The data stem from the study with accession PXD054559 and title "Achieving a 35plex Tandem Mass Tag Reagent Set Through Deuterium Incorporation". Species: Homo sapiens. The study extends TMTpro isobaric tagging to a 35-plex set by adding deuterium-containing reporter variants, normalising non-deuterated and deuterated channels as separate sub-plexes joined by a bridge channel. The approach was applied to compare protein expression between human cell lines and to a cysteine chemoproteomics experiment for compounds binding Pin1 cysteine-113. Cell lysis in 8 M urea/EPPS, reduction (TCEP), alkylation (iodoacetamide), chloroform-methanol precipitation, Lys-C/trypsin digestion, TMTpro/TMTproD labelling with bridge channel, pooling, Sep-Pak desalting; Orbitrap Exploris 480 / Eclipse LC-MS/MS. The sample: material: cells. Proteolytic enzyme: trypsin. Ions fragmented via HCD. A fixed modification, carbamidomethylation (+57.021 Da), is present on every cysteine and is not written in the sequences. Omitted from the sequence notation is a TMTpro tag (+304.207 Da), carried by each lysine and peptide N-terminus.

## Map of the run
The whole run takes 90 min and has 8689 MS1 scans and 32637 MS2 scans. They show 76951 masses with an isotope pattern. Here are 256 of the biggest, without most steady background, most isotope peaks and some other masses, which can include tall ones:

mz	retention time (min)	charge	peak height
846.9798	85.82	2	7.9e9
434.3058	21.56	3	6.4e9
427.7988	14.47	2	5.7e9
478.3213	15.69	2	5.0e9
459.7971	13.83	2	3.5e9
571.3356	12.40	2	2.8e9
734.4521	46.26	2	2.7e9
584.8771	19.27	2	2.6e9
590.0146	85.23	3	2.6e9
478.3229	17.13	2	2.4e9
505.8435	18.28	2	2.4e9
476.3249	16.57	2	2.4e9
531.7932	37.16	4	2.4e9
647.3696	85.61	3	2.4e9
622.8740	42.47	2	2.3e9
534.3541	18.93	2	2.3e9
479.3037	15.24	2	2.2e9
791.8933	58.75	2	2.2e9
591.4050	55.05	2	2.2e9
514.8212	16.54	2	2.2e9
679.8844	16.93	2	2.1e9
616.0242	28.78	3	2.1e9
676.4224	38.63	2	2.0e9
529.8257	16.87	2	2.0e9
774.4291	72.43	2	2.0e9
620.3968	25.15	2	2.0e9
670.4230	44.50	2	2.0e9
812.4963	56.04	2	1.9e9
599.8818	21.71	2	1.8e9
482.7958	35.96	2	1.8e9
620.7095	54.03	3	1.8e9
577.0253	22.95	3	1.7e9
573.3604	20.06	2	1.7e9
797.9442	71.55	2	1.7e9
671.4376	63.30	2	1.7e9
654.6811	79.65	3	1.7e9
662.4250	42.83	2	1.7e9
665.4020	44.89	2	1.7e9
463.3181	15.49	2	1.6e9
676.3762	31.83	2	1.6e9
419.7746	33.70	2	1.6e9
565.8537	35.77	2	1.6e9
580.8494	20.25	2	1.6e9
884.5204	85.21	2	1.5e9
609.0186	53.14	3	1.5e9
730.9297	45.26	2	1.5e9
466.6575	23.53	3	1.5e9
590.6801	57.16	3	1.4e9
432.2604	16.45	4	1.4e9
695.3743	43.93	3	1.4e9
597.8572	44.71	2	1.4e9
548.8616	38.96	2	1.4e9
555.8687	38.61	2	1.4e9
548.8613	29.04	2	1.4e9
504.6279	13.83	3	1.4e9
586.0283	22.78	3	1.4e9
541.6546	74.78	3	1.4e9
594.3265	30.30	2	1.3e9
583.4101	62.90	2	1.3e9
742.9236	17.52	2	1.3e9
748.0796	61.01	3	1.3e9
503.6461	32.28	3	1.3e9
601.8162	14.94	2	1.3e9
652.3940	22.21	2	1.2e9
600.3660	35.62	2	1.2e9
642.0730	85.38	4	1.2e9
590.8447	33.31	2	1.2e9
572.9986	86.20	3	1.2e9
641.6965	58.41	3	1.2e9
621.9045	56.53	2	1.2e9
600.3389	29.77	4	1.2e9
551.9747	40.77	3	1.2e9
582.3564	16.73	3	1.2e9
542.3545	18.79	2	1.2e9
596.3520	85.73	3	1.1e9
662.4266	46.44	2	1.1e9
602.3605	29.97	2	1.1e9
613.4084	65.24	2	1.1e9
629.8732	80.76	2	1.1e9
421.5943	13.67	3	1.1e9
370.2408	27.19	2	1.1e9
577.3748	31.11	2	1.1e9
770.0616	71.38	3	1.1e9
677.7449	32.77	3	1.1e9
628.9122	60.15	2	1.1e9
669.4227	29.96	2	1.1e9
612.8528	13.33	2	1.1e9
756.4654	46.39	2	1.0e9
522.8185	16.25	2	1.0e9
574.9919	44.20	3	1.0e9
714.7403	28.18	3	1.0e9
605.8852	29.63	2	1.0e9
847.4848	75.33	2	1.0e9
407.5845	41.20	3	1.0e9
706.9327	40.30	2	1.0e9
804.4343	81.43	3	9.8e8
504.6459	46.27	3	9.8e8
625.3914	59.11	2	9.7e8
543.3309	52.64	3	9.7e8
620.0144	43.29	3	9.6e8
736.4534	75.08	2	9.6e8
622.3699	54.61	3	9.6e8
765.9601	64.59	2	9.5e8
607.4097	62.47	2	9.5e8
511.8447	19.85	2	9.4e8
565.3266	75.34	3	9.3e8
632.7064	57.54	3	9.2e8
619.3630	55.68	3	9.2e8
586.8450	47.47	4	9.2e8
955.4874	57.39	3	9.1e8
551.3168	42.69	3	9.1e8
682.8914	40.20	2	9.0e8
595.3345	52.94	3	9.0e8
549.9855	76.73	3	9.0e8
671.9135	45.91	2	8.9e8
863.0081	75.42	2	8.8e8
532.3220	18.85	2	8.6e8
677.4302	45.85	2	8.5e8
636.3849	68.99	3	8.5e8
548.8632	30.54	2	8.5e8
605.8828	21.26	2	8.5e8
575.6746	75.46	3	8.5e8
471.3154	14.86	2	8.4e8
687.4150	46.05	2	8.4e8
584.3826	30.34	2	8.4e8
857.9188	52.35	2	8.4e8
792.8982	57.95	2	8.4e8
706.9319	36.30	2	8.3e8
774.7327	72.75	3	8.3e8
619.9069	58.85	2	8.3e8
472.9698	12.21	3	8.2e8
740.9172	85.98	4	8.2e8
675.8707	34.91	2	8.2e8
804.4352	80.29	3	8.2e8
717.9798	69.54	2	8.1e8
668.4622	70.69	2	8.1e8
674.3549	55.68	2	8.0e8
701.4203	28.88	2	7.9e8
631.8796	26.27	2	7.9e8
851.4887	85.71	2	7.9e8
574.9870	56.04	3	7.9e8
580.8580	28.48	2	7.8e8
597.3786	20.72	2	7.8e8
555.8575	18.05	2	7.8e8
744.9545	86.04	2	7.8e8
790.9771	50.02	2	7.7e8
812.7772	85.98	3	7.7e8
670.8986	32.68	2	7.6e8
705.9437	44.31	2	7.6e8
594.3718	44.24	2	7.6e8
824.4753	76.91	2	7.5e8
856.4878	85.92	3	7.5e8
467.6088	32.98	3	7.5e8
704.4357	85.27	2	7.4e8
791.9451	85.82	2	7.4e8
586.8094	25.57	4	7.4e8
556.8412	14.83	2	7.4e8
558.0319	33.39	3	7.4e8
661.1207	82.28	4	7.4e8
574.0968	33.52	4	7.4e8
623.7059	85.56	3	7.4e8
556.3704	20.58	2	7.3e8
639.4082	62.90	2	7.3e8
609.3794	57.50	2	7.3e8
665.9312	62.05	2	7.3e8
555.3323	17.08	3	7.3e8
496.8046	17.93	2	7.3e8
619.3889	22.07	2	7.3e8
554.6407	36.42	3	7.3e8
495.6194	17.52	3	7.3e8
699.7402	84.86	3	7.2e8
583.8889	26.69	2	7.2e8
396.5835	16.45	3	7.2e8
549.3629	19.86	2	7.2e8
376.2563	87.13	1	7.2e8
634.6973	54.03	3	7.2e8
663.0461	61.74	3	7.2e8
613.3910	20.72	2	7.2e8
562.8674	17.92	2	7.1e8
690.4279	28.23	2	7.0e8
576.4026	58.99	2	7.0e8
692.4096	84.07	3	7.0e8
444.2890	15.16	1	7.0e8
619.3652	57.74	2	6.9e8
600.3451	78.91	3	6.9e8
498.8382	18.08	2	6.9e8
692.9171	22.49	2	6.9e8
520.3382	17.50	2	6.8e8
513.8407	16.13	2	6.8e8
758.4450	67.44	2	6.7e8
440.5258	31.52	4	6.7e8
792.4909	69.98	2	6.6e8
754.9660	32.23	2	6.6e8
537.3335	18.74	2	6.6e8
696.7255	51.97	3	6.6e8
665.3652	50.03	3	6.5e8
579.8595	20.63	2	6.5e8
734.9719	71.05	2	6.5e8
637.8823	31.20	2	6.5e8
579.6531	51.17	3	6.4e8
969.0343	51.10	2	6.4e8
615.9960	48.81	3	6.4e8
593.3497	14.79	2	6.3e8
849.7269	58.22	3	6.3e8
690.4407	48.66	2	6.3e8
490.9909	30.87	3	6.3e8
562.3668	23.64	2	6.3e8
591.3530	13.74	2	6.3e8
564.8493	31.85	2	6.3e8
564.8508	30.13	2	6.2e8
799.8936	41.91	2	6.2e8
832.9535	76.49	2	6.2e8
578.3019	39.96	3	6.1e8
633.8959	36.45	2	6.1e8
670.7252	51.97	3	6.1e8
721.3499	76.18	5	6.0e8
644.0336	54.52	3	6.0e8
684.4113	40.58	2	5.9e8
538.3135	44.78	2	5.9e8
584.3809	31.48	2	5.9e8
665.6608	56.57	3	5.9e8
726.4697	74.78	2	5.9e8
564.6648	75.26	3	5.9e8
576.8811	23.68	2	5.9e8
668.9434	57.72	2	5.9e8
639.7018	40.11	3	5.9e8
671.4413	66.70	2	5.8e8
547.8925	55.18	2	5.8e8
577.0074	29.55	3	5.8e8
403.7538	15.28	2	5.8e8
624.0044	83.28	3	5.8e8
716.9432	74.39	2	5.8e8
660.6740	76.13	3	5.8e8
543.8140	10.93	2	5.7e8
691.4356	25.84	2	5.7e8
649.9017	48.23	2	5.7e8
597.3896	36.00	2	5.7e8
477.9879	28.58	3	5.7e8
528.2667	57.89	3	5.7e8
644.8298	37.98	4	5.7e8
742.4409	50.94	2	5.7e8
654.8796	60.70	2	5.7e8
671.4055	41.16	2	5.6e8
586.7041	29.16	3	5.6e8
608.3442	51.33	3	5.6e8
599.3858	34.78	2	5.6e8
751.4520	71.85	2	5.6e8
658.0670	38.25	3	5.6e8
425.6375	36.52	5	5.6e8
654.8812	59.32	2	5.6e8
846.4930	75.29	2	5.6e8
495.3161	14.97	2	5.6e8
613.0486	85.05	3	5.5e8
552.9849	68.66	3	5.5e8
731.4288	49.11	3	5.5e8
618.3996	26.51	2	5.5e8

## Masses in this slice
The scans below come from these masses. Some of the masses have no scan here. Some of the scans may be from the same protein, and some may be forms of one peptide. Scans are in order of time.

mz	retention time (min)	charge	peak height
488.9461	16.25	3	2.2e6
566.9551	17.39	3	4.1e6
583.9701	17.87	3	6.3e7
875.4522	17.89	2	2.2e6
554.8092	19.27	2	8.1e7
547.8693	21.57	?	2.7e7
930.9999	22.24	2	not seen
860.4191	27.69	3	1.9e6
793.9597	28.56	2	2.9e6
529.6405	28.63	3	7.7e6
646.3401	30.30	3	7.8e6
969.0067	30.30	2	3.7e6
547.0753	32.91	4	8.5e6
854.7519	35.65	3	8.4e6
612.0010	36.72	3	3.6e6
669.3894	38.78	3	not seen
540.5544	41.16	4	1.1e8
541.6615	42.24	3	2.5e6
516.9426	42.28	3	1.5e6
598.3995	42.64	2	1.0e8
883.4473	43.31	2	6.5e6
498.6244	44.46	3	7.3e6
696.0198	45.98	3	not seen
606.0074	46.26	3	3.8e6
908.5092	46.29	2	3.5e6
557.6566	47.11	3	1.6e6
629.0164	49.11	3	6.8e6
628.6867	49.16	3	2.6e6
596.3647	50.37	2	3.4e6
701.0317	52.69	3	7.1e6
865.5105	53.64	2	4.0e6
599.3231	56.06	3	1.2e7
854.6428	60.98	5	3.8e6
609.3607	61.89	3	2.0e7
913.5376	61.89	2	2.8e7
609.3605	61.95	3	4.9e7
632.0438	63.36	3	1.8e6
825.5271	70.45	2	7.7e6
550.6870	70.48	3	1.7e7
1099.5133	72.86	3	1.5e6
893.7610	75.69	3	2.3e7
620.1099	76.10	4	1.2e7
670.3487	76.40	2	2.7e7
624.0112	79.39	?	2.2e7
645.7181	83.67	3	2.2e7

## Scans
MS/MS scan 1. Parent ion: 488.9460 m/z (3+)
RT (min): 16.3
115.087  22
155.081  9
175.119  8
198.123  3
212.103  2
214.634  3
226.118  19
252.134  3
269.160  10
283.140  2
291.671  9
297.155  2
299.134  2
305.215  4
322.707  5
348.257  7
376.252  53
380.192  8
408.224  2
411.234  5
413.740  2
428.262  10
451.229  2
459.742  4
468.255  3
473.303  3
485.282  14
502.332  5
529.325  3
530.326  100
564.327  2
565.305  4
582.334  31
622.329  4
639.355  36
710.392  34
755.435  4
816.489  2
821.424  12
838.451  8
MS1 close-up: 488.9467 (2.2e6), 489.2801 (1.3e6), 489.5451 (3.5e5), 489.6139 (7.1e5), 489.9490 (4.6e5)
Peptide: APGPQAGPGPGVR
Probability correct: 0.99
Runners-up: nothing close
Fragment ions: [(175.119, "y1"), (428.262, "y4"), (214.634, "y4 2+"), (485.282, "y5"), (582.334, "y6"), (291.671, "y6 2+"), (639.355, "y7"), (710.392, "y8"), (838.451, "y9"), (468.255, "y10 2+"), (376.252, "b1"), (473.303, "b2"), (530.326, "b3"), (755.435, "b5"), (411.234, "y4-NH3"), (565.305, "y6-NH3"), (622.329, "y7-NH3"), (821.424, "y9-NH3"), (459.742, "y10-NH3 2+"), (348.257, "a1"), (502.332, "a3"), (155.081, "int. PG"), (198.123, "int. PQ-CO"), (212.103, "int. GPG"), (226.118, "int. PQ"), (252.134, "int. PGP"), (283.140, "int. GPQ"), (297.155, "int. PQA"), (380.192, "int. PGPQ"), (408.224, "int. PGPGV"), (451.229, "int. PGPQA"), (305.215, "cleaved tag")]

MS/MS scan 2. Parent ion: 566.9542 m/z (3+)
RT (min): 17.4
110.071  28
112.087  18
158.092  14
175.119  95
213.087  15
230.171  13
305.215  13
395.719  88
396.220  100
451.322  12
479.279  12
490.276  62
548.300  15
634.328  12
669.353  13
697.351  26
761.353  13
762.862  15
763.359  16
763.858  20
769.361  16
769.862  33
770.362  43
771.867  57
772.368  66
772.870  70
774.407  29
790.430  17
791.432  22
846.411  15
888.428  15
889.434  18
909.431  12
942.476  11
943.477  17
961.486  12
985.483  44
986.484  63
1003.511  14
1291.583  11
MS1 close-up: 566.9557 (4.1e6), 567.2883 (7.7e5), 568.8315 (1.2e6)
Peptide: SSSMPDSGRPAFR
Probability correct: 0.90
Runners-up: nothing close
Fragment ions: [(175.119, "y1"), (490.276, "y4"), (790.430, "y7"), (395.719, "y7 2+"), (479.279, "b2"), (697.351, "b4"), (909.431, "b6"), (158.092, "y1-NH3"), (888.428, "y8-NH3"), (985.483, "y9-NH3"), (548.300, "b3-H2O"), (669.353, "a4"), (112.087, "immonium R-NH3"), (305.215, "cleaved tag")]

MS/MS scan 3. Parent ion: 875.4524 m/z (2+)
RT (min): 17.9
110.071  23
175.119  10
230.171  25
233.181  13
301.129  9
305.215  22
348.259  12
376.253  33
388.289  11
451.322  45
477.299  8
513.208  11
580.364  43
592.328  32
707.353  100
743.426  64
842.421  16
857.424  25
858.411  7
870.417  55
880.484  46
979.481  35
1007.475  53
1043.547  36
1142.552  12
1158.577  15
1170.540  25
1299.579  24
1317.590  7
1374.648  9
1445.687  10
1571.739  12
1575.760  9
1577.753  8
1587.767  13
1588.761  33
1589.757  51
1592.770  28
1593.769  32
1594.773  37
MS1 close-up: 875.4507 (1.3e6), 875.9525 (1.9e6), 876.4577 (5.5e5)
Peptide: ATDDYHYEK
Probability correct: 0.99
Runners-up: nothing close
Fragment ions: [(451.322, "y1"), (580.364, "y2"), (743.426, "y3"), (880.484, "y4"), (1043.547, "y5"), (1158.577, "y6"), (1374.648, "y8"), (376.253, "b1"), (477.299, "b2"), (592.328, "b3"), (707.353, "b4"), (870.417, "b5"), (1007.475, "b6"), (1170.540, "b7"), (1299.579, "b8"), (348.259, "a1"), (842.421, "a5"), (979.481, "a6"), (1142.552, "a7"), (301.129, "int. YH"), (110.071, "immonium H"), (305.215, "cleaved tag")]

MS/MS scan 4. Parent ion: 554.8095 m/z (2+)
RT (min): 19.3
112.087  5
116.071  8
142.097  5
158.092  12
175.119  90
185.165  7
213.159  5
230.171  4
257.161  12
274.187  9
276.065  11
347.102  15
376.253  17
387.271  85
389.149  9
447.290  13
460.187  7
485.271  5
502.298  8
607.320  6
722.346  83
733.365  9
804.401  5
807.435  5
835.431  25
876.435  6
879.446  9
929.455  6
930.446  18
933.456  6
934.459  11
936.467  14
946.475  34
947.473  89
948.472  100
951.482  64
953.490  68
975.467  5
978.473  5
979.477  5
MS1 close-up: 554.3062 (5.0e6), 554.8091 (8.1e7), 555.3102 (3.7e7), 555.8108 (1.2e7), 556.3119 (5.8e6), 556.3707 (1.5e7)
Peptide: AACDLVR
Probability correct: 0.99
Runners-up: nothing close
Fragment ions: [(175.119, "y1"), (274.187, "y2"), (387.271, "y3"), (502.298, "y4"), (733.365, "y6"), (376.253, "b1"), (447.290, "b2"), (607.320, "b3"), (722.346, "b4"), (835.431, "b5"), (158.092, "y1-NH3"), (257.161, "y2-NH3"), (485.271, "y4-NH3"), (807.435, "a5"), (185.165, "int. LV-CO"), (213.159, "int. LV"), (276.065, "int. CD"), (347.102, "int. ACD"), (389.149, "int. CDL"), (460.187, "int. ACDL"), (112.087, "immonium R-NH3")]

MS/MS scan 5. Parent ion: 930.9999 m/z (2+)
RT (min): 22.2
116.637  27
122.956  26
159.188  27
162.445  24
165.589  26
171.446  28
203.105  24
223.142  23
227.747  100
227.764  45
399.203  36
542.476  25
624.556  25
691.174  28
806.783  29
Peptide: not identified

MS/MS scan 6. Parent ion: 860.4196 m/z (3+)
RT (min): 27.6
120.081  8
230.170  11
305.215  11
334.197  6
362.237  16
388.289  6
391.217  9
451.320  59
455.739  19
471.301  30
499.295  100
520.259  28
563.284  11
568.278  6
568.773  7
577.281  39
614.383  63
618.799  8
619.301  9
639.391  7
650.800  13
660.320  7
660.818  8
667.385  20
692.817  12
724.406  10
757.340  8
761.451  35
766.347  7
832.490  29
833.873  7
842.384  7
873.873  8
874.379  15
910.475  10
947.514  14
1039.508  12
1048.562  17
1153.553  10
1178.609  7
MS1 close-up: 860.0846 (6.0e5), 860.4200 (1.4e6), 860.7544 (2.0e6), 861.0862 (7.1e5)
Peptide: GHPAGGEENM[Oxidation]TETDAFYK selected as M+1
Probability correct: 0.99
Runners-up: nothing close
Fragment ions: [(451.320, "y1"), (614.383, "y2"), (761.451, "y3"), (832.490, "y4"), (947.514, "y5"), (1048.562, "y6"), (362.237, "b1"), (499.295, "b2"), (667.385, "b4"), (334.197, "b4 2+"), (724.406, "b5"), (391.217, "b6 2+"), (910.475, "b7"), (455.739, "b7 2+"), (1039.508, "b8"), (520.259, "b8 2+"), (1153.553, "b9"), (577.281, "b9 2+"), (650.800, "b10 2+"), (873.873, "b14 2+"), (568.278, "b9-H2O 2+"), (568.773, "b9-NH3 2+"), (692.817, "b11-NH3 2+"), (471.301, "a2"), (639.391, "a4"), (120.081, "immonium F"), (305.215, "cleaved tag"), (874.379, "b14 2+ 13C")]

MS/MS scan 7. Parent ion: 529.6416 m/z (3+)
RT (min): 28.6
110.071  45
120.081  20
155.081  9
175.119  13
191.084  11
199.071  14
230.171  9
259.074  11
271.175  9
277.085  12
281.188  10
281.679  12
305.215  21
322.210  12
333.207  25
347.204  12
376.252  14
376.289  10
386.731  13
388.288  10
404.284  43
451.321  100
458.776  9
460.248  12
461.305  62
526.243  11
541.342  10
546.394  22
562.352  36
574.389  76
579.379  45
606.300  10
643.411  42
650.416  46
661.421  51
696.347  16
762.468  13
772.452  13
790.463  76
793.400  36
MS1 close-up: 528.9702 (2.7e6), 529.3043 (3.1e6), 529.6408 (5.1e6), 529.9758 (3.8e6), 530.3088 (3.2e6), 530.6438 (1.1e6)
Peptide: VGLSEM[Oxidation]AQK
Probability correct: 0.99
Runners-up: nothing close
Fragment ions: [(451.321, "y1"), (579.379, "y2"), (650.416, "y3"), (404.284, "b1"), (461.305, "b2"), (574.389, "b3"), (661.421, "b4"), (790.463, "b5"), (562.352, "y2-NH3"), (281.679, "y2-NH3 2+"), (643.411, "b4-H2O"), (772.452, "b5-H2O"), (376.289, "a1"), (546.394, "a3"), (762.468, "a5"), (259.074, "int. EM[Oxidation]-H2O"), (277.085, "int. EM[Oxidation]"), (305.215, "cleaved tag")]

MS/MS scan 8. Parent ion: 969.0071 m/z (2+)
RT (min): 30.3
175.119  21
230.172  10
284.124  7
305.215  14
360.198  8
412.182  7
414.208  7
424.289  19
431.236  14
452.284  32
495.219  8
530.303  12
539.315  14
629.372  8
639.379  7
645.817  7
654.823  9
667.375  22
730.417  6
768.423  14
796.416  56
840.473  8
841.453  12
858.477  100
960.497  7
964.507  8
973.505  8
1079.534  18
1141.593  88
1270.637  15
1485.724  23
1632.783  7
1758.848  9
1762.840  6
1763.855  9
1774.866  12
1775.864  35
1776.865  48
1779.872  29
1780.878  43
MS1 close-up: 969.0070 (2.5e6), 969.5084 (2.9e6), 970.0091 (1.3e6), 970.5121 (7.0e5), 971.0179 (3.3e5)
Peptide: FSQEPADQTVVAGQR
Probability correct: 0.99
Runners-up: nothing close
Fragment ions: [(175.119, "y1"), (360.198, "y3"), (431.236, "y4"), (530.303, "y5"), (629.372, "y6"), (730.417, "y7"), (858.477, "y8"), (973.505, "y9"), (1141.593, "y11"), (1270.637, "y12"), (1485.724, "y14"), (452.284, "b1"), (539.315, "b2"), (667.375, "b3"), (796.416, "b4"), (964.507, "b6"), (1079.534, "b7"), (414.208, "y4-NH3"), (840.473, "y8-H2O"), (841.453, "y8-NH3"), (424.289, "a1"), (639.379, "a3"), (768.423, "a4"), (960.497, "parent-NH3 2+"), (284.124, "int. PAD"), (412.182, "int. PADQ"), (305.215, "cleaved tag")]

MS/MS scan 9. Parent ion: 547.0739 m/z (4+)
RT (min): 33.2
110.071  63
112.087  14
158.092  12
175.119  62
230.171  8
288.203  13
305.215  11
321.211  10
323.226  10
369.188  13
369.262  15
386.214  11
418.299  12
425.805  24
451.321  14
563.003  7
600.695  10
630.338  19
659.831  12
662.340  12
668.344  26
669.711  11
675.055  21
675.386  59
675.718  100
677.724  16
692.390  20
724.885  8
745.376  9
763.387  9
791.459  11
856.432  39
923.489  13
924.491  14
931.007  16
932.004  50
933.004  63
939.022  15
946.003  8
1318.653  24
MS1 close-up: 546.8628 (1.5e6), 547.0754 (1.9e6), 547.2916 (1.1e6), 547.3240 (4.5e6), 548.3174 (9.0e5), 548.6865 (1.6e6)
Peptide: KIPPERPEMLPNR
Probability correct: 0.99
Runners-up: nothing close
Fragment ions: [(175.119, "y1"), (386.214, "y3"), (630.338, "y5"), (856.432, "y7"), (668.344, "y11 2+"), (724.885, "y12 2+"), (369.262, "b1 2+"), (425.805, "b2 2+"), (563.003, "b9 3+"), (600.695, "b10 3+"), (158.092, "y1-NH3"), (369.188, "y3-NH3"), (1318.653, "y11-NH3"), (659.831, "y11-NH3 2+"), (112.087, "immonium R-NH3"), (305.215, "cleaved tag")]

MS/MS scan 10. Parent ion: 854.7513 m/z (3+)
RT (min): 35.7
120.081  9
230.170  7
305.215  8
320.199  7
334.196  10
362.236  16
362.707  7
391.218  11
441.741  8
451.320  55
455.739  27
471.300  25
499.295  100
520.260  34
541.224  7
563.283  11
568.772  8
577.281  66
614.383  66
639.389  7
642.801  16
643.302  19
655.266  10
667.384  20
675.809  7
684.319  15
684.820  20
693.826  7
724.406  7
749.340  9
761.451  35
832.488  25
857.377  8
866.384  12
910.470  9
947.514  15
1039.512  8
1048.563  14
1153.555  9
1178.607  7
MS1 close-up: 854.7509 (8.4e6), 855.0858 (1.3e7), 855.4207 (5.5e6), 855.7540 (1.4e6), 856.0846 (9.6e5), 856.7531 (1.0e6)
Peptide: GHPAGGEENMTETDAFYK
Probability correct: 0.99
Runners-up: nothing close
Fragment ions: [(451.320, "y1"), (614.383, "y2"), (761.451, "y3"), (832.488, "y4"), (947.514, "y5"), (1048.563, "y6"), (362.236, "b1"), (499.295, "b2"), (667.384, "b4"), (334.196, "b4 2+"), (724.406, "b5"), (362.707, "b5 2+"), (391.218, "b6 2+"), (910.470, "b7"), (455.739, "b7 2+"), (1039.512, "b8"), (520.260, "b8 2+"), (1153.555, "b9"), (577.281, "b9 2+"), (642.801, "b10 2+"), (568.772, "b9-NH3 2+"), (684.319, "b11-H2O 2+"), (749.340, "b12-NH3 2+"), (857.377, "b14-NH3 2+"), (471.300, "a2"), (639.389, "a4"), (541.224, "int. PAGGEE"), (120.081, "immonium F"), (305.215, "cleaved tag"), (643.302, "b10 2+ 13C"), (684.820, "b11-H2O 2+ 13C")]

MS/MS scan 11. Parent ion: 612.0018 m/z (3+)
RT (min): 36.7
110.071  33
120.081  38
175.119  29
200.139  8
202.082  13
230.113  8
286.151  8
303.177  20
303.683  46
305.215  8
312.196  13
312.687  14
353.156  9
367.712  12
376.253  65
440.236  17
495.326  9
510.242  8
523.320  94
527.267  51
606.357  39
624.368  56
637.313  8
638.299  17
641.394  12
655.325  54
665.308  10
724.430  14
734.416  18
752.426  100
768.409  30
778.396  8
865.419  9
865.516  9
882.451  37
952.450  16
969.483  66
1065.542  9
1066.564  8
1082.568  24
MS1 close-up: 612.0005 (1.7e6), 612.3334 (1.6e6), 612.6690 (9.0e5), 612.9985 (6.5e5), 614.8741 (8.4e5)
Peptide: AFTQLSNLQSHQR
Probability correct: 0.99
Runners-up: nothing close
Fragment ions: [(175.119, "y1"), (303.177, "y2"), (440.236, "y3"), (527.267, "y4"), (655.325, "y5"), (768.409, "y6"), (882.451, "y7"), (969.483, "y8"), (1082.568, "y9"), (376.253, "b1"), (523.320, "b2"), (624.368, "b3"), (752.426, "b4"), (865.516, "b5"), (286.151, "y2-NH3"), (510.242, "y4-NH3"), (637.313, "y5-H2O"), (638.299, "y5-NH3"), (865.419, "y7-NH3"), (952.450, "y8-NH3"), (1065.542, "y9-NH3"), (606.357, "b3-H2O"), (734.416, "b4-H2O"), (495.326, "a2"), (724.430, "a4"), (202.082, "int. SN"), (230.113, "int. TQ"), (353.156, "int. QSH"), (110.071, "immonium H"), (120.081, "immonium F"), (305.215, "cleaved tag")]

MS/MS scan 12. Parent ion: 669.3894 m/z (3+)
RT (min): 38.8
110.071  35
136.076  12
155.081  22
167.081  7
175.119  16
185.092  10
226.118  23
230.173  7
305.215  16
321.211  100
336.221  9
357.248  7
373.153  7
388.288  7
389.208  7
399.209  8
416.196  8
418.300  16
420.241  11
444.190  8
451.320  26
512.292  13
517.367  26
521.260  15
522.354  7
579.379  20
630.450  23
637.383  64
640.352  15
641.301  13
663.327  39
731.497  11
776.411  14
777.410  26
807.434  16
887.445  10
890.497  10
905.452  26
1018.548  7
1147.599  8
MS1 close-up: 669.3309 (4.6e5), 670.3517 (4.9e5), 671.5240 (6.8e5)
Peptide: LVLTQEQLHQLHSR
Probability correct: 0.99
Runners-up: nothing close
Fragment ions: [(175.119, "y1"), (399.209, "y3"), (512.292, "y4"), (640.352, "y5"), (777.410, "y6"), (389.208, "y6 2+"), (890.497, "y7"), (1018.548, "y8"), (1147.599, "y9"), (418.300, "b1"), (517.367, "b2"), (630.450, "b3"), (731.497, "b4"), (110.071, "immonium H"), (305.215, "cleaved tag")]

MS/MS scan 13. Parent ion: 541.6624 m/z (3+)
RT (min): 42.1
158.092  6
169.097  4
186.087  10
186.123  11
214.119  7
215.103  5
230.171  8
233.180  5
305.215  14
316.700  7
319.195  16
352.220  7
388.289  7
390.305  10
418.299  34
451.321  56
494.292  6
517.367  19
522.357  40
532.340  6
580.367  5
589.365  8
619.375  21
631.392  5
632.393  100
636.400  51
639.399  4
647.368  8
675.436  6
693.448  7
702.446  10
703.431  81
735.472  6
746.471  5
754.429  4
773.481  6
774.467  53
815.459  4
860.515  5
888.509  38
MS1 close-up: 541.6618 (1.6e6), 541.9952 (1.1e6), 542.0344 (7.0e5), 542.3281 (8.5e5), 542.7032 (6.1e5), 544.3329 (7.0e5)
Peptide: LVDAANVNAK
Probability correct: 0.99
Runners-up: nothing close
Fragment ions: [(451.321, "y1"), (522.357, "y2"), (636.400, "y3"), (735.472, "y4"), (418.299, "b1"), (517.367, "b2"), (632.393, "b3"), (703.431, "b4"), (774.467, "b5"), (888.509, "b6"), (619.375, "y3-NH3"), (390.305, "a1"), (675.436, "a4"), (746.471, "a5"), (860.515, "a6"), (158.092, "int. AN-CO"), (186.087, "int. AN"), (186.123, "int. NV-CO"), (214.119, "int. NV"), (215.103, "int. VD"), (305.215, "cleaved tag")]

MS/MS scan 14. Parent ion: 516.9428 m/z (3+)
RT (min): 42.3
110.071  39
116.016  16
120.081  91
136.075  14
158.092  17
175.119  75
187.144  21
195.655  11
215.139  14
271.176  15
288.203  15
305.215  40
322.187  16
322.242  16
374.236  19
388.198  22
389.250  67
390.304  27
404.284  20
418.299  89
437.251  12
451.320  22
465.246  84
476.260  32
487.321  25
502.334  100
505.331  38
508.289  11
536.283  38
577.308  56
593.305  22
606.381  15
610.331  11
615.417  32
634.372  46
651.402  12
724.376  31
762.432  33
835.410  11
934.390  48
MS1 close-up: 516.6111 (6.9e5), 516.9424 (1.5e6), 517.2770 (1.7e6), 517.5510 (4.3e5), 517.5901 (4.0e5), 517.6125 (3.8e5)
Peptide: CAGN[Ammonia-loss]EDIITLR
Probability correct: 0.40
Runners-up: nothing close
Fragment ions: [(175.119, "y1"), (288.203, "y2"), (389.250, "y3"), (502.334, "y4"), (615.417, "y5"), (465.246, "b1"), (536.283, "b2"), (593.305, "b3"), (934.390, "b6"), (158.092, "y1-NH3"), (271.176, "y2-NH3"), (437.251, "a1"), (508.289, "a2"), (187.144, "int. IT-CO"), (215.139, "int. IT"), (305.215, "cleaved tag")]

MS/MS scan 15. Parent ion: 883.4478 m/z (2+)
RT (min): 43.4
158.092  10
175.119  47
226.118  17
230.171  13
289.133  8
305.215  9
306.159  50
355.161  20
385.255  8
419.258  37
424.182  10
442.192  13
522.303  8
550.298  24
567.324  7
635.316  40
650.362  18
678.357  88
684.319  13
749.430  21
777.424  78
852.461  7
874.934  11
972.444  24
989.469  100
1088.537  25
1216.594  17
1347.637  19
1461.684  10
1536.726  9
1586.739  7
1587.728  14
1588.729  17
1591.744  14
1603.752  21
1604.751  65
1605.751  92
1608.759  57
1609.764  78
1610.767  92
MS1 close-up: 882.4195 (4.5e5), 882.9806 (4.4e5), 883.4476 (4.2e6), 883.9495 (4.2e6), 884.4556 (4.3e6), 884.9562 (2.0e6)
Peptide: NMQVPQESLEMR
Probability correct: 0.99
Runners-up: nothing close
Fragment ions: [(175.119, "y1"), (306.159, "y2"), (635.316, "y5"), (989.469, "y8"), (1088.537, "y9"), (1216.594, "y10"), (1347.637, "y11"), (419.258, "b1"), (550.298, "b2"), (678.357, "b3"), (777.424, "b4"), (158.092, "y1-NH3"), (289.133, "y2-NH3"), (972.444, "y8-NH3"), (522.303, "a2"), (650.362, "a3"), (749.430, "a4"), (874.934, "parent-NH3 2+"), (226.118, "int. PQ"), (355.161, "int. PQE"), (442.192, "int. PQES"), (684.319, "int. PQESLE"), (305.215, "cleaved tag")]

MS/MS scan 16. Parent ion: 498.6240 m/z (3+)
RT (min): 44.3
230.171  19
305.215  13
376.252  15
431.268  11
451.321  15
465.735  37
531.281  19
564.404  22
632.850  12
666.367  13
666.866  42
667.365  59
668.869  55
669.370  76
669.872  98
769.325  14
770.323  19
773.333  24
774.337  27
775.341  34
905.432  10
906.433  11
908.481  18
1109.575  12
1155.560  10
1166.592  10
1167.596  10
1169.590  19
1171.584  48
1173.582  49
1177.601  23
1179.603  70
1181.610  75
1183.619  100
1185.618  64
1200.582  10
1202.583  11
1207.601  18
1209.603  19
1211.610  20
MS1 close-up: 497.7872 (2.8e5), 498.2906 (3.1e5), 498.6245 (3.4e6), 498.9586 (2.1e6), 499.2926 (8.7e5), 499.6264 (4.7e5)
Peptide: AFAAGADIK with a sodium ion in place of a proton (+21.982 Da); the site is not settled
Probability correct: 0.25
Runners-up: nothing close
Fragment ions: [(451.321, "y1"), (564.404, "y2"), (376.252, "b1"), (305.215, "cleaved tag")]

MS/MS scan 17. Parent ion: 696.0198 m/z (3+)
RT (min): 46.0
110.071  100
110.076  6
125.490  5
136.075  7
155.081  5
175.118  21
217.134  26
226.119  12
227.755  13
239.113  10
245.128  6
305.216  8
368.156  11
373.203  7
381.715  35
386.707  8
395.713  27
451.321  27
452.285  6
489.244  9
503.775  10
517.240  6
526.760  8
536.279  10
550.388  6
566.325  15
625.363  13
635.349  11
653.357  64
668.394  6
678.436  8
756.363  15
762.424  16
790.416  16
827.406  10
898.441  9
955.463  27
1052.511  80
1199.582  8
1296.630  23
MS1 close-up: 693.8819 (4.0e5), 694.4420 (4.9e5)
Peptide: FNSHPFPGAAGYPTYR
Probability correct: 0.99
Runners-up: nothing close
Fragment ions: [(175.118, "y1"), (536.279, "y4"), (756.363, "y6"), (827.406, "y7"), (898.441, "y8"), (955.463, "y9"), (1052.511, "y10"), (526.760, "y10 2+"), (1199.582, "y11"), (1296.630, "y12"), (452.285, "b1"), (566.325, "b2"), (653.357, "b3"), (790.416, "b4"), (395.713, "b4 2+"), (635.349, "b3-H2O"), (386.707, "b4-H2O 2+"), (625.363, "a3"), (762.424, "a4"), (155.081, "int. PG"), (217.134, "int. PF-CO"), (226.119, "int. PGA"), (245.128, "int. PF"), (517.240, "int. PGAAGY"), (110.071, "immonium H"), (136.075, "immonium Y"), (305.216, "cleaved tag")]

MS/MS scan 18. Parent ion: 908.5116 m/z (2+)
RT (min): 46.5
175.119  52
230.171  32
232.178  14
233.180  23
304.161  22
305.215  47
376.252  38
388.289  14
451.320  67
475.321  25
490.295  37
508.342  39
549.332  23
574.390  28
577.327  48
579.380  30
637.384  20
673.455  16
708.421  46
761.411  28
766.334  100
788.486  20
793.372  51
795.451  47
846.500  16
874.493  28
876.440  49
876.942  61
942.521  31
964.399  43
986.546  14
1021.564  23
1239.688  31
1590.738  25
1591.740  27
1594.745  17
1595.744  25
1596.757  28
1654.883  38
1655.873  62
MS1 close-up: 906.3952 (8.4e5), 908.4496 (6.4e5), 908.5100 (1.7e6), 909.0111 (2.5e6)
Peptide: ANSPSLFGTEGK
Probability correct: 0.99
Runners-up: nothing close
Fragment ions: [(451.320, "y1"), (508.342, "y2"), (637.384, "y3"), (795.451, "y5"), (942.521, "y6"), (1239.688, "y9"), (376.252, "b1"), (490.295, "b2"), (577.327, "b3"), (761.411, "b5"), (874.493, "b6"), (1021.564, "b7"), (549.332, "a3"), (846.500, "a6"), (305.215, "cleaved tag")]

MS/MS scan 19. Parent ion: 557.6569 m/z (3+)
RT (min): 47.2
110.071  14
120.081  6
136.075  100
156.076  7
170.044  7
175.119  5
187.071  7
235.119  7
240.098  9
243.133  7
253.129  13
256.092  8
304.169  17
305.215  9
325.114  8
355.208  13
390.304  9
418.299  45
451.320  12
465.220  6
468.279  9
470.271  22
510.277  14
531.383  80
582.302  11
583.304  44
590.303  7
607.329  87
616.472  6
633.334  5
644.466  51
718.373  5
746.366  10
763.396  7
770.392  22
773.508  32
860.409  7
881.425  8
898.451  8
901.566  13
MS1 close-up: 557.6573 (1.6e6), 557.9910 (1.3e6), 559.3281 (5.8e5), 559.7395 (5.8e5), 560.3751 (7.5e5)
Peptide: LLLEQYPTRPH
Probability correct: 0.99
Runners-up: nothing close
Fragment ions: [(156.076, "y1"), (253.129, "y2"), (510.277, "y4"), (607.329, "y5"), (304.169, "y5 2+"), (770.392, "y6"), (898.451, "y7"), (418.299, "b1"), (531.383, "b2"), (644.466, "b3"), (773.508, "b4"), (901.566, "b5"), (235.119, "y2-H2O"), (590.303, "y5-NH3"), (881.425, "y7-NH3"), (390.304, "a1"), (616.472, "a3"), (243.133, "int. LE"), (355.208, "int. PTR"), (110.071, "immonium H"), (136.075, "immonium Y"), (305.215, "cleaved tag")]

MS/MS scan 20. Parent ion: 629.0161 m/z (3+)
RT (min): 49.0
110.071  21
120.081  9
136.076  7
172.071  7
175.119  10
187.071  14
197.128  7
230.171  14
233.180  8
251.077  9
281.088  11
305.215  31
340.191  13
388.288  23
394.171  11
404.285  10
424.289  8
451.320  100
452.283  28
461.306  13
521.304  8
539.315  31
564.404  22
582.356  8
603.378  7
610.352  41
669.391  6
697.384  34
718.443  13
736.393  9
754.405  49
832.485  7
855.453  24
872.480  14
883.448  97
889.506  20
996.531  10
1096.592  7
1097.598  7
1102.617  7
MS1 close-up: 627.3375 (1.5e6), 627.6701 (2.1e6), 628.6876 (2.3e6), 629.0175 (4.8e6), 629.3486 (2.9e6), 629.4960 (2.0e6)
Peptide: FSASGELGNGN[Ammonia-loss]IK
Probability correct: 0.65
Runners-up: FSASGELGN[Ammonia-loss]GNIK [0.05]
Too few site-determining ions to place the modification firmly.
Fragment ions (first sequence): [(451.320, "y1"), (564.404, "y2"), (718.443, "y4"), (832.485, "y5"), (889.506, "y6"), (452.283, "b1"), (539.315, "b2"), (610.352, "b3"), (697.384, "b4"), (754.405, "b5"), (883.448, "b6"), (996.531, "b7"), (872.480, "y6-NH3"), (521.304, "b2-H2O"), (736.393, "b5-H2O"), (424.289, "a1"), (582.356, "a3"), (669.391, "a4"), (855.453, "a6"), (172.071, "int. GN"), (187.071, "int. GE"), (120.081, "immonium F"), (305.215, "cleaved tag")]

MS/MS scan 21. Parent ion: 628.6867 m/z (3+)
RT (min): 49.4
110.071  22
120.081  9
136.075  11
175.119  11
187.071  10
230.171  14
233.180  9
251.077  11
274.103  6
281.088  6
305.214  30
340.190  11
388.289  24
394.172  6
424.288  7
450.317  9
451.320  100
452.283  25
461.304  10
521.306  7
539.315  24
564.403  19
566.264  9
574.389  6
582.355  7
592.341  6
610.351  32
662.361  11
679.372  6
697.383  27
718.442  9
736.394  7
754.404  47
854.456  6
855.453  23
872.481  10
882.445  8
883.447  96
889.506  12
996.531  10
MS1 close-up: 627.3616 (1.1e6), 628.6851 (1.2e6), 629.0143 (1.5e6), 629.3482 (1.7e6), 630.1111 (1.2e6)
Peptide: no confident match

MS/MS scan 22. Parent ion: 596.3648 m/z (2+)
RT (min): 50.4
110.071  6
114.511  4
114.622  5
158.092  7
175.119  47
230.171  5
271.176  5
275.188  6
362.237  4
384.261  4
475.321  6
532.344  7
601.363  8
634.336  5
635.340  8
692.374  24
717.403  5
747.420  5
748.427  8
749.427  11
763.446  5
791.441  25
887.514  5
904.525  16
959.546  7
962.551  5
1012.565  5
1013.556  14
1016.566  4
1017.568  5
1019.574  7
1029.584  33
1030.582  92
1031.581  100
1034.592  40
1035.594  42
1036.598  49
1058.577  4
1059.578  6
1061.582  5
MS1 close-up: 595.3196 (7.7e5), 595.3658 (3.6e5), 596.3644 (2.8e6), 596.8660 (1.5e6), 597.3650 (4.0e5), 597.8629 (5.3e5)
Peptide: GLGCVLIR
Probability correct: 0.99
Runners-up: nothing close
Fragment ions: [(175.119, "y1"), (717.403, "y6"), (362.237, "b1"), (475.321, "b2"), (532.344, "b3"), (692.374, "b4"), (791.441, "b5"), (904.525, "b6"), (158.092, "y1-NH3"), (271.176, "y2-NH3"), (384.261, "y3-NH3"), (763.446, "a5")]

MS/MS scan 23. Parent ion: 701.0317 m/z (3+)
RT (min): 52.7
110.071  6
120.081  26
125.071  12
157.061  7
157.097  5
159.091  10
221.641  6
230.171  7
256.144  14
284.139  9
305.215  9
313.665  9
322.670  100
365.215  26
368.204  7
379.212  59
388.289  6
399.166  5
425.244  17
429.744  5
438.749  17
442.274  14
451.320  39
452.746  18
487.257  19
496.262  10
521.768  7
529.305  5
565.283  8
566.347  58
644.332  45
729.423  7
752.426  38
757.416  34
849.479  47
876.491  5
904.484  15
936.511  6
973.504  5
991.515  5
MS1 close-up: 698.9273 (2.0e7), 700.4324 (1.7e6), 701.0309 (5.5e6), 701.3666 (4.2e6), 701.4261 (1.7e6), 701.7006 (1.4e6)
Peptide: HSDLFSSSSPWDK
Probability correct: 0.99
Runners-up: nothing close
Fragment ions: [(451.320, "y1"), (566.347, "y2"), (752.426, "y3"), (849.479, "y4"), (425.244, "y4 2+"), (936.511, "y5"), (442.274, "b1"), (221.641, "b1 2+"), (529.305, "b2"), (644.332, "b3"), (322.670, "b3 2+"), (757.416, "b4"), (379.212, "b4 2+"), (904.484, "b5"), (452.746, "b5 2+"), (991.515, "b6"), (496.262, "b6 2+"), (368.204, "y3-NH3 2+"), (313.665, "b3-H2O 2+"), (973.504, "b6-H2O"), (487.257, "b6-H2O 2+"), (729.423, "a4"), (876.491, "a5"), (256.144, "int. PW-CO"), (284.139, "int. PW"), (399.166, "int. PWD"), (110.071, "immonium H"), (120.081, "immonium F"), (159.091, "immonium W"), (305.215, "cleaved tag")]

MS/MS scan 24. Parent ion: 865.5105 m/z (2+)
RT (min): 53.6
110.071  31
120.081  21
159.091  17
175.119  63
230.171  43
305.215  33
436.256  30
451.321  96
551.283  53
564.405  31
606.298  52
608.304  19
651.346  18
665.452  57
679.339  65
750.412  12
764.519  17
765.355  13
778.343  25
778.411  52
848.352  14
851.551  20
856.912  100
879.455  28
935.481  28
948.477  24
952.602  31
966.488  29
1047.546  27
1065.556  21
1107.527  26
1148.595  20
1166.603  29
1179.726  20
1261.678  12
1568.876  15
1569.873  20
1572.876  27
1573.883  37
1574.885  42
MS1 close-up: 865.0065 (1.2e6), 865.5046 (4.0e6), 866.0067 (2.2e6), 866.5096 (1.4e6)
Peptide: MDGAVTSVTIK
Probability correct: 0.90
Runners-up: nothing close
Fragment ions: [(451.321, "y1"), (564.405, "y2"), (665.452, "y3"), (764.519, "y4"), (851.551, "y5"), (952.602, "y6"), (1179.726, "y9"), (436.256, "b1"), (551.283, "b2"), (608.304, "b3"), (679.339, "b4"), (778.411, "b5"), (879.455, "b6"), (966.488, "b7"), (1065.556, "b8"), (1166.603, "b9"), (948.477, "b7-H2O"), (1047.546, "b8-H2O"), (1148.595, "b9-H2O"), (1261.678, "b10-H2O"), (651.346, "a4"), (750.412, "a5"), (305.215, "cleaved tag")]

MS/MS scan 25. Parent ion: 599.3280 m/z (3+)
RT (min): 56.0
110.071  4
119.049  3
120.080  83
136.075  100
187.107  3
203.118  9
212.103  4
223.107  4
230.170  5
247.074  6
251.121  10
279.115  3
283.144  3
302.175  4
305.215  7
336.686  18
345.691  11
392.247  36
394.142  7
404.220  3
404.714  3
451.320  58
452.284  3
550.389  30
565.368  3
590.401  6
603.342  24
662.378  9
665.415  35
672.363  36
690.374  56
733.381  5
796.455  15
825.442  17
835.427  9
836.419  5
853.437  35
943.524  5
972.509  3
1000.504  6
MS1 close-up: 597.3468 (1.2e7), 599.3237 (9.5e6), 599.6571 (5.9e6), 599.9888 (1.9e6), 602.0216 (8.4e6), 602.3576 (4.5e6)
Peptide: SPNSYFMDVK
Probability correct: 0.90
Runners-up: nothing close
Fragment ions: [(451.320, "y1"), (550.389, "y2"), (665.415, "y3"), (796.455, "y4"), (943.524, "y5"), (392.247, "b1"), (603.342, "b3"), (690.374, "b4"), (853.437, "b5"), (1000.504, "b6"), (672.363, "b4-H2O"), (835.427, "b5-H2O"), (662.378, "a4"), (825.442, "a5"), (972.509, "a6"), (212.103, "int. PN"), (247.074, "int. MD"), (251.121, "int. FM-CO"), (279.115, "int. FM"), (394.142, "int. FMD"), (120.080, "immonium F"), (136.075, "immonium Y"), (305.215, "cleaved tag")]

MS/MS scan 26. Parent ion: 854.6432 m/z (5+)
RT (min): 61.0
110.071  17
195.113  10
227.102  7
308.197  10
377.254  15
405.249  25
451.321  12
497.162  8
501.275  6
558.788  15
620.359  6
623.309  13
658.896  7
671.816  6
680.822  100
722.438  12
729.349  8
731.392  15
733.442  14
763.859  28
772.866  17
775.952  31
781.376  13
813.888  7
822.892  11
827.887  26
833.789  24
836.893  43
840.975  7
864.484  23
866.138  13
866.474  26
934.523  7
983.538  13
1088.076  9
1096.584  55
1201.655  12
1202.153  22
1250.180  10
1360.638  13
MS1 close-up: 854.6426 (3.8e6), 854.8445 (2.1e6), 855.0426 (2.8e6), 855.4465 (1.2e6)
Peptide: EVSLMHDEDPSQPPPLPEGTQEPHLLRPDAAEK selected as M+1
Probability correct: 0.99
Runners-up: nothing close
Fragment ions: [(451.321, "y1"), (722.438, "y4"), (934.523, "y6"), (658.896, "y9 2+"), (775.952, "y11 2+"), (983.538, "y15 2+"), (1096.584, "y17 2+"), (731.392, "y17 3+"), (1201.655, "y19 2+"), (1250.180, "y20 2+"), (833.789, "y20 3+"), (866.138, "y21 3+"), (620.359, "b3"), (733.442, "b4"), (864.484, "b5"), (501.275, "b6 2+"), (558.788, "b7 2+"), (623.309, "b8 2+"), (1360.638, "b9"), (680.822, "b9 2+"), (729.349, "b10 2+"), (772.866, "b11 2+"), (836.893, "b12 2+"), (1088.076, "y17-NH3 2+"), (671.816, "b9-H2O 2+"), (763.859, "b11-H2O 2+"), (827.887, "b12-H2O 2+"), (195.113, "int. PP"), (227.102, "int. PE"), (308.197, "int. PPL"), (405.249, "int. PPPL"), (497.162, "int. HDED"), (110.071, "immonium H"), (866.474, "y21 3+ 13C"), (1202.153, "y19 2+ 13C")]

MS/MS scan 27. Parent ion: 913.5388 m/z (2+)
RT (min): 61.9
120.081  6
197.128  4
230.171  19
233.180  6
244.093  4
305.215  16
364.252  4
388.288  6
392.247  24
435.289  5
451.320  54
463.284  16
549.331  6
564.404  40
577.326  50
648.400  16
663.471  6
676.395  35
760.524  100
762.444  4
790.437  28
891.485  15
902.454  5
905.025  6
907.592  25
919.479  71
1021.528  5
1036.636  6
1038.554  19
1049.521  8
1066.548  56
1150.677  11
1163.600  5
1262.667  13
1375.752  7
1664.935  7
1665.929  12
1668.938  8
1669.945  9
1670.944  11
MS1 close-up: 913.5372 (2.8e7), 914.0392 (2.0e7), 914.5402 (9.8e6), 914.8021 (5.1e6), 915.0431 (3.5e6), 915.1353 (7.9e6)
Peptide: SANVNEFPVLK
Probability correct: 0.99
Runners-up: nothing close
Fragment ions: [(451.320, "y1"), (564.404, "y2"), (663.471, "y3"), (760.524, "y4"), (907.592, "y5"), (1036.636, "y6"), (1150.677, "y7"), (392.247, "b1"), (463.284, "b2"), (577.326, "b3"), (676.395, "b4"), (790.437, "b5"), (919.479, "b6"), (1066.548, "b7"), (1163.600, "b8"), (1262.667, "b9"), (1375.752, "b10"), (902.454, "b6-NH3"), (1049.521, "b7-NH3"), (364.252, "a1"), (435.289, "a2"), (549.331, "a3"), (648.400, "a4"), (762.444, "a5"), (891.485, "a6"), (1038.554, "a7"), (905.025, "parent-NH3 2+"), (197.128, "int. PV"), (244.093, "int. NE"), (120.081, "immonium F"), (305.215, "cleaved tag")]

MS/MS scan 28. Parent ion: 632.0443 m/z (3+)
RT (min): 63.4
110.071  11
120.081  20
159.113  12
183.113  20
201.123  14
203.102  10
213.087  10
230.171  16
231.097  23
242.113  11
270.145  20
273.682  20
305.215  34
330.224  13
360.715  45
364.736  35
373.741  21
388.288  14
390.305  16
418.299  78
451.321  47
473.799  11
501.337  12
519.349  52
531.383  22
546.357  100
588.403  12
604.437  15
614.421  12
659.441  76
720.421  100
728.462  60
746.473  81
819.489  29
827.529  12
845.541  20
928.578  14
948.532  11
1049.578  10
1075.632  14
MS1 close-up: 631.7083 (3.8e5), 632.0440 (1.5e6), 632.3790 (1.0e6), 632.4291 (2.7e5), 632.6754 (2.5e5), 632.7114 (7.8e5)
Peptide: LQLSVTEVGT[Dehydrated]EK
Probability correct: 0.65
Runners-up: LQLSVTEVGTE[Dehydrated]K [0.25]
Too few site-determining ions to place the modification firmly.
Fragment ions (first sequence): [(451.321, "y1"), (720.421, "y4"), (360.715, "y4 2+"), (819.489, "y5"), (948.532, "y6"), (1049.578, "y7"), (418.299, "b1"), (546.357, "b2"), (659.441, "b3"), (746.473, "b4"), (845.541, "b5"), (1075.632, "b7"), (728.462, "b4-H2O"), (827.529, "b5-H2O"), (928.578, "b6-H2O"), (390.305, "a1"), (183.113, "int. LS-H2O"), (201.123, "int. LS"), (203.102, "int. TE-CO"), (213.087, "int. T[Dehydrated]E"), (231.097, "int. TE"), (305.215, "cleaved tag")]

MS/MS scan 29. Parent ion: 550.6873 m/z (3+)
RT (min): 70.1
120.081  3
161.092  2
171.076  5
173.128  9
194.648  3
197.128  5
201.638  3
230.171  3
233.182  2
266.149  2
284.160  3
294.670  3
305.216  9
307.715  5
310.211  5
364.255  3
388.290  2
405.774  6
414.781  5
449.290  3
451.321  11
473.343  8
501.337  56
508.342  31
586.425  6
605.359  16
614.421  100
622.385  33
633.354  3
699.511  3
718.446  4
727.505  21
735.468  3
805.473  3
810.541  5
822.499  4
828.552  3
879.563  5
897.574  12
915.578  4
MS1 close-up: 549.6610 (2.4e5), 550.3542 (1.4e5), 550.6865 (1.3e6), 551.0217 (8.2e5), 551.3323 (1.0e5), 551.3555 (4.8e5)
Peptide: PVLLTSLNGK
Probability correct: 0.99
Runners-up: nothing close
Fragment ions: [(451.321, "y1"), (508.342, "y2"), (622.385, "y3"), (735.468, "y4"), (822.499, "y5"), (501.337, "b2"), (614.421, "b3"), (727.505, "b4"), (828.552, "b5"), (915.578, "b6"), (605.359, "y3-NH3"), (718.446, "y4-NH3"), (805.473, "y5-NH3"), (810.541, "b5-H2O"), (897.574, "b6-H2O"), (473.343, "a2"), (586.425, "a3"), (699.511, "a4"), (305.216, "cleaved tag")]

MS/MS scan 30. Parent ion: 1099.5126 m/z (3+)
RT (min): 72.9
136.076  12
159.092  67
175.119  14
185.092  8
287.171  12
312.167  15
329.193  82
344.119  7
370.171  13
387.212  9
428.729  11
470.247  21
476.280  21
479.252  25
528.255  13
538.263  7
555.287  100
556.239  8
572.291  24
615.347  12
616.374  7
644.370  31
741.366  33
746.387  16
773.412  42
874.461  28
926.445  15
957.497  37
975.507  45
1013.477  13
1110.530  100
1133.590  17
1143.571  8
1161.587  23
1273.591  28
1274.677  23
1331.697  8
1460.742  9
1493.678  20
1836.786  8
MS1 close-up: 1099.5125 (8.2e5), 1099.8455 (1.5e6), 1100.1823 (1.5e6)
Peptide: GGGPAETTWLGEGGGGDGYYPSGGAWPEPGR
Probability correct: 0.99
Runners-up: nothing close
Fragment ions: [(175.119, "y1"), (329.193, "y3"), (555.287, "y5"), (741.366, "y6"), (926.445, "y9"), (1013.477, "y10"), (1110.530, "y11"), (1273.591, "y12"), (1493.678, "y14"), (1836.786, "y19"), (476.280, "b3"), (644.370, "b5"), (773.412, "b6"), (874.461, "b7"), (975.507, "b8"), (1161.587, "b9"), (1274.677, "b10"), (1331.697, "b11"), (1460.742, "b12"), (312.167, "y3-NH3"), (538.263, "y5-NH3"), (957.497, "b8-H2O"), (1143.571, "b9-H2O"), (616.374, "a5"), (1133.590, "a9"), (185.092, "int. PS"), (370.171, "int. PSGGA"), (136.076, "immonium Y"), (159.092, "immonium W")]

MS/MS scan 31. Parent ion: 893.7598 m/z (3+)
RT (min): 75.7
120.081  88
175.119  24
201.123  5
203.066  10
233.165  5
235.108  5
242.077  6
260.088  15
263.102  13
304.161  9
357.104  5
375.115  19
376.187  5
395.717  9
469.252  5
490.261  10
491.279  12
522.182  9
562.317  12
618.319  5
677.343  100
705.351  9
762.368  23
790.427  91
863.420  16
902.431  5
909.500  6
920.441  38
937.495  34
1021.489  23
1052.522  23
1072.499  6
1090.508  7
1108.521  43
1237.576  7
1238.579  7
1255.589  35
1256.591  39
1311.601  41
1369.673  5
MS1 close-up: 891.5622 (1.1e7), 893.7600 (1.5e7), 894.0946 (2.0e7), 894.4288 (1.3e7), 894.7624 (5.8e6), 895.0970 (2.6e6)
Peptide: GEADLFDSGDIFSTGTGSQSVER
Probability correct: 0.99
Runners-up: nothing close
Fragment ions: [(175.119, "y1"), (304.161, "y2"), (490.261, "y4"), (618.319, "y5"), (705.351, "y6"), (762.368, "y7"), (863.420, "y8"), (920.441, "y9"), (1021.489, "y10"), (1108.521, "y11"), (1255.589, "y12"), (491.279, "b2"), (562.317, "b3"), (677.343, "b4"), (790.427, "b5"), (937.495, "b6"), (1052.522, "b7"), (1311.601, "b10"), (902.431, "y9-H2O"), (1090.508, "y11-H2O"), (1237.576, "y12-H2O"), (909.500, "a6"), (203.066, "int. DS"), (235.108, "int. FS"), (242.077, "int. DSG-H2O"), (260.088, "int. DSG"), (263.102, "int. FD"), (375.115, "int. DSGD"), (376.187, "int. DLF"), (120.081, "immonium F"), (1238.579, "y12-H2O 13C"), (1256.591, "y12 13C")]

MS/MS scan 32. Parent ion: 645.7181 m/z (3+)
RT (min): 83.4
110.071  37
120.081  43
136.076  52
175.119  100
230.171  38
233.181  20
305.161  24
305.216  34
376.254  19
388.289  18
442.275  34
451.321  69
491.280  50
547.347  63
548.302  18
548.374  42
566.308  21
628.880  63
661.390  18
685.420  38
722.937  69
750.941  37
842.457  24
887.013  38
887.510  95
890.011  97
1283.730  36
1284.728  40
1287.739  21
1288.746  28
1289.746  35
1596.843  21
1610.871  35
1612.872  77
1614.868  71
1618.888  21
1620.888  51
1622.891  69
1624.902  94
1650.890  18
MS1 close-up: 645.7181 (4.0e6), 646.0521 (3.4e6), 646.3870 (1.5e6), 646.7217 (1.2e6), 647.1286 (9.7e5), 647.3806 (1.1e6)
Peptide: ADGIKYIMIFR
Probability correct: 0.99
Runners-up: nothing close
Fragment ions: [(175.119, "y1"), (566.308, "y4"), (842.457, "y6"), (722.937, "y9 2+"), (376.254, "b1"), (491.280, "b2"), (548.302, "b3"), (661.390, "b4"), (547.347, "b5 2+"), (628.880, "b6 2+"), (685.420, "b7 2+"), (750.941, "b8 2+"), (305.161, "y2-NH3"), (120.081, "immonium F"), (136.076, "immonium Y"), (305.216, "cleaved tag")]

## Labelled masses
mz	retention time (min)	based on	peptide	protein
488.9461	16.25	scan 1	APGPQAGPGPGVR	WFS1
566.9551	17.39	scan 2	SSSMPDSGRPAFR	CDK16
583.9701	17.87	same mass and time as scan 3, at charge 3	ATDDYHYEK	C9orf78
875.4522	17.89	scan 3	ATDDYHYEK	C9orf78
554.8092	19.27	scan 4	AACDLVR	CSE1L
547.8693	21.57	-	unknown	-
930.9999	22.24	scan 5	unknown	-
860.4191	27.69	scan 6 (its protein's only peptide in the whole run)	GHPAGGEENM[Oxidation]TETDAFYK selected as M+1	CASP6 (rests on one peptide)
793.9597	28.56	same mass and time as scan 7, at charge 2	VGLSEM[Oxidation]AQK	AFG2A
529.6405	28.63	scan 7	VGLSEM[Oxidation]AQK	AFG2A
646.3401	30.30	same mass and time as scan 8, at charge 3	FSQEPADQTVVAGQR	KIRREL1
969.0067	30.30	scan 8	FSQEPADQTVVAGQR	KIRREL1
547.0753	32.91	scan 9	KIPPERPEMLPNR	SH3KBP1
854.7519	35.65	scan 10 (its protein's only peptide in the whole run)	GHPAGGEENMTETDAFYK	CASP6 (rests on one peptide)
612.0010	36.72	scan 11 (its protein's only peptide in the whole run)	AFTQLSNLQSHQR	ZNF362 (rests on one peptide)
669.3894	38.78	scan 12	LVLTQEQLHQLHSR	DCTN1
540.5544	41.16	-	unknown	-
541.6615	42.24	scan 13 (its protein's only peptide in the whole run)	LVDAANVNAK	TNKS (rests on one peptide)
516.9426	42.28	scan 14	CAGN[Ammonia-loss]EDIITLR (only a guess)	PCNA, if the peptide is right
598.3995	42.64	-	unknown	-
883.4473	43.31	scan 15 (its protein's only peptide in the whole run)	NMQVPQESLEMR	JADE3 (rests on one peptide)
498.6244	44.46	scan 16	AFAAGADIK with a sodium ion in place of a proton (+21.982 Da); the site is not settled (only a guess)	ECHS1, if the peptide is right
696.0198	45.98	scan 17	FNSHPFPGAAGYPTYR	KIRREL1
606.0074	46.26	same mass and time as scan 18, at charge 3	ANSPSLFGTEGK	SH3KBP1
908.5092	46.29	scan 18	ANSPSLFGTEGK	SH3KBP1
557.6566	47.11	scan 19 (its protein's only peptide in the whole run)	LLLEQYPTRPH	METTL5 (rests on one peptide)
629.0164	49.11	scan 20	FSASGELGNGN[Ammonia-loss]IK (uncertain)	PCNA, if the peptide is right
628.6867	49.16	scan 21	unknown	-
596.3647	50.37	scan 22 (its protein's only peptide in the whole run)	GLGCVLIR	APRT (rests on one peptide)
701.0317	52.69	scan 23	HSDLFSSSSPWDK	WASHC2A (or a close relative)
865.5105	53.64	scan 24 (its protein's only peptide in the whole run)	MDGAVTSVTIK	NCOA1 (rests on one peptide)
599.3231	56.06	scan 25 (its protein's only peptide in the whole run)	SPNSYFMDVK	RPS27 (or a close relative) (rests on one peptide)
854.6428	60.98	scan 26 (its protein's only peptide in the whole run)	EVSLMHDEDPSQPPPLPEGTQEPHLLRPDAAEK selected as M+1	PHRF1 (rests on one peptide)
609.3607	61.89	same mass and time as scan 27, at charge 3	SANVNEFPVLK	CSE1L
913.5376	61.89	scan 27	SANVNEFPVLK	CSE1L
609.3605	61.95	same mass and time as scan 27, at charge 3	SANVNEFPVLK	CSE1L
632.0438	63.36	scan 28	LQLSVTEVGT[Dehydrated]EK (site uncertain)	AFDN
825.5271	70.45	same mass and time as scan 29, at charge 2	PVLLTSLNGK	AFG2A
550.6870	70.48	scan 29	PVLLTSLNGK	AFG2A
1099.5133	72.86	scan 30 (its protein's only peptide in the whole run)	GGGPAETTWLGEGGGGDGYYPSGGAWPEPGR	BAG4 (rests on one peptide)
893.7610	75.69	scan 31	GEADLFDSGDIFSTGTGSQSVER	WASHC2A (or a close relative)
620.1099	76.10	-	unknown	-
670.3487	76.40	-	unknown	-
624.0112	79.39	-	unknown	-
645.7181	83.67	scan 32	ADGIKYIMIFR	CSE1L

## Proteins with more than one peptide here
- Scans 4, 27 and 32: 3 peptides of Exportin-2 (CSE1L, P55060). These scans cover residues 385-391 and 471-492 of its 971 residues.
- Scans 7 and 29: 2 peptides of ATPase family gene 2 protein homolog A (AFG2A, Q8NB90). These scans cover residues 85-94 and 111-119 of its 893 residues.
- Scans 8 and 17: 2 peptides of Kin of IRRE-like protein 1 (KIRREL1, Q96J84). These scans cover residues 23-37 and 690-705 of its 757 residues.
- Scans 9 and 18: 2 peptides of SH3 domain-containing kinase-binding protein 1 (SH3KBP1, Q96B97). These scans cover residues 363-375 and 585-596 of its 665 residues.
- Scans 23 and 31: 2 peptides of WASH complex subunit 2A (WASHC2A, Q641Q2). These scans cover residues 779-791 and 1125-1147 of its 1341 residues. Each could also come from a close relative.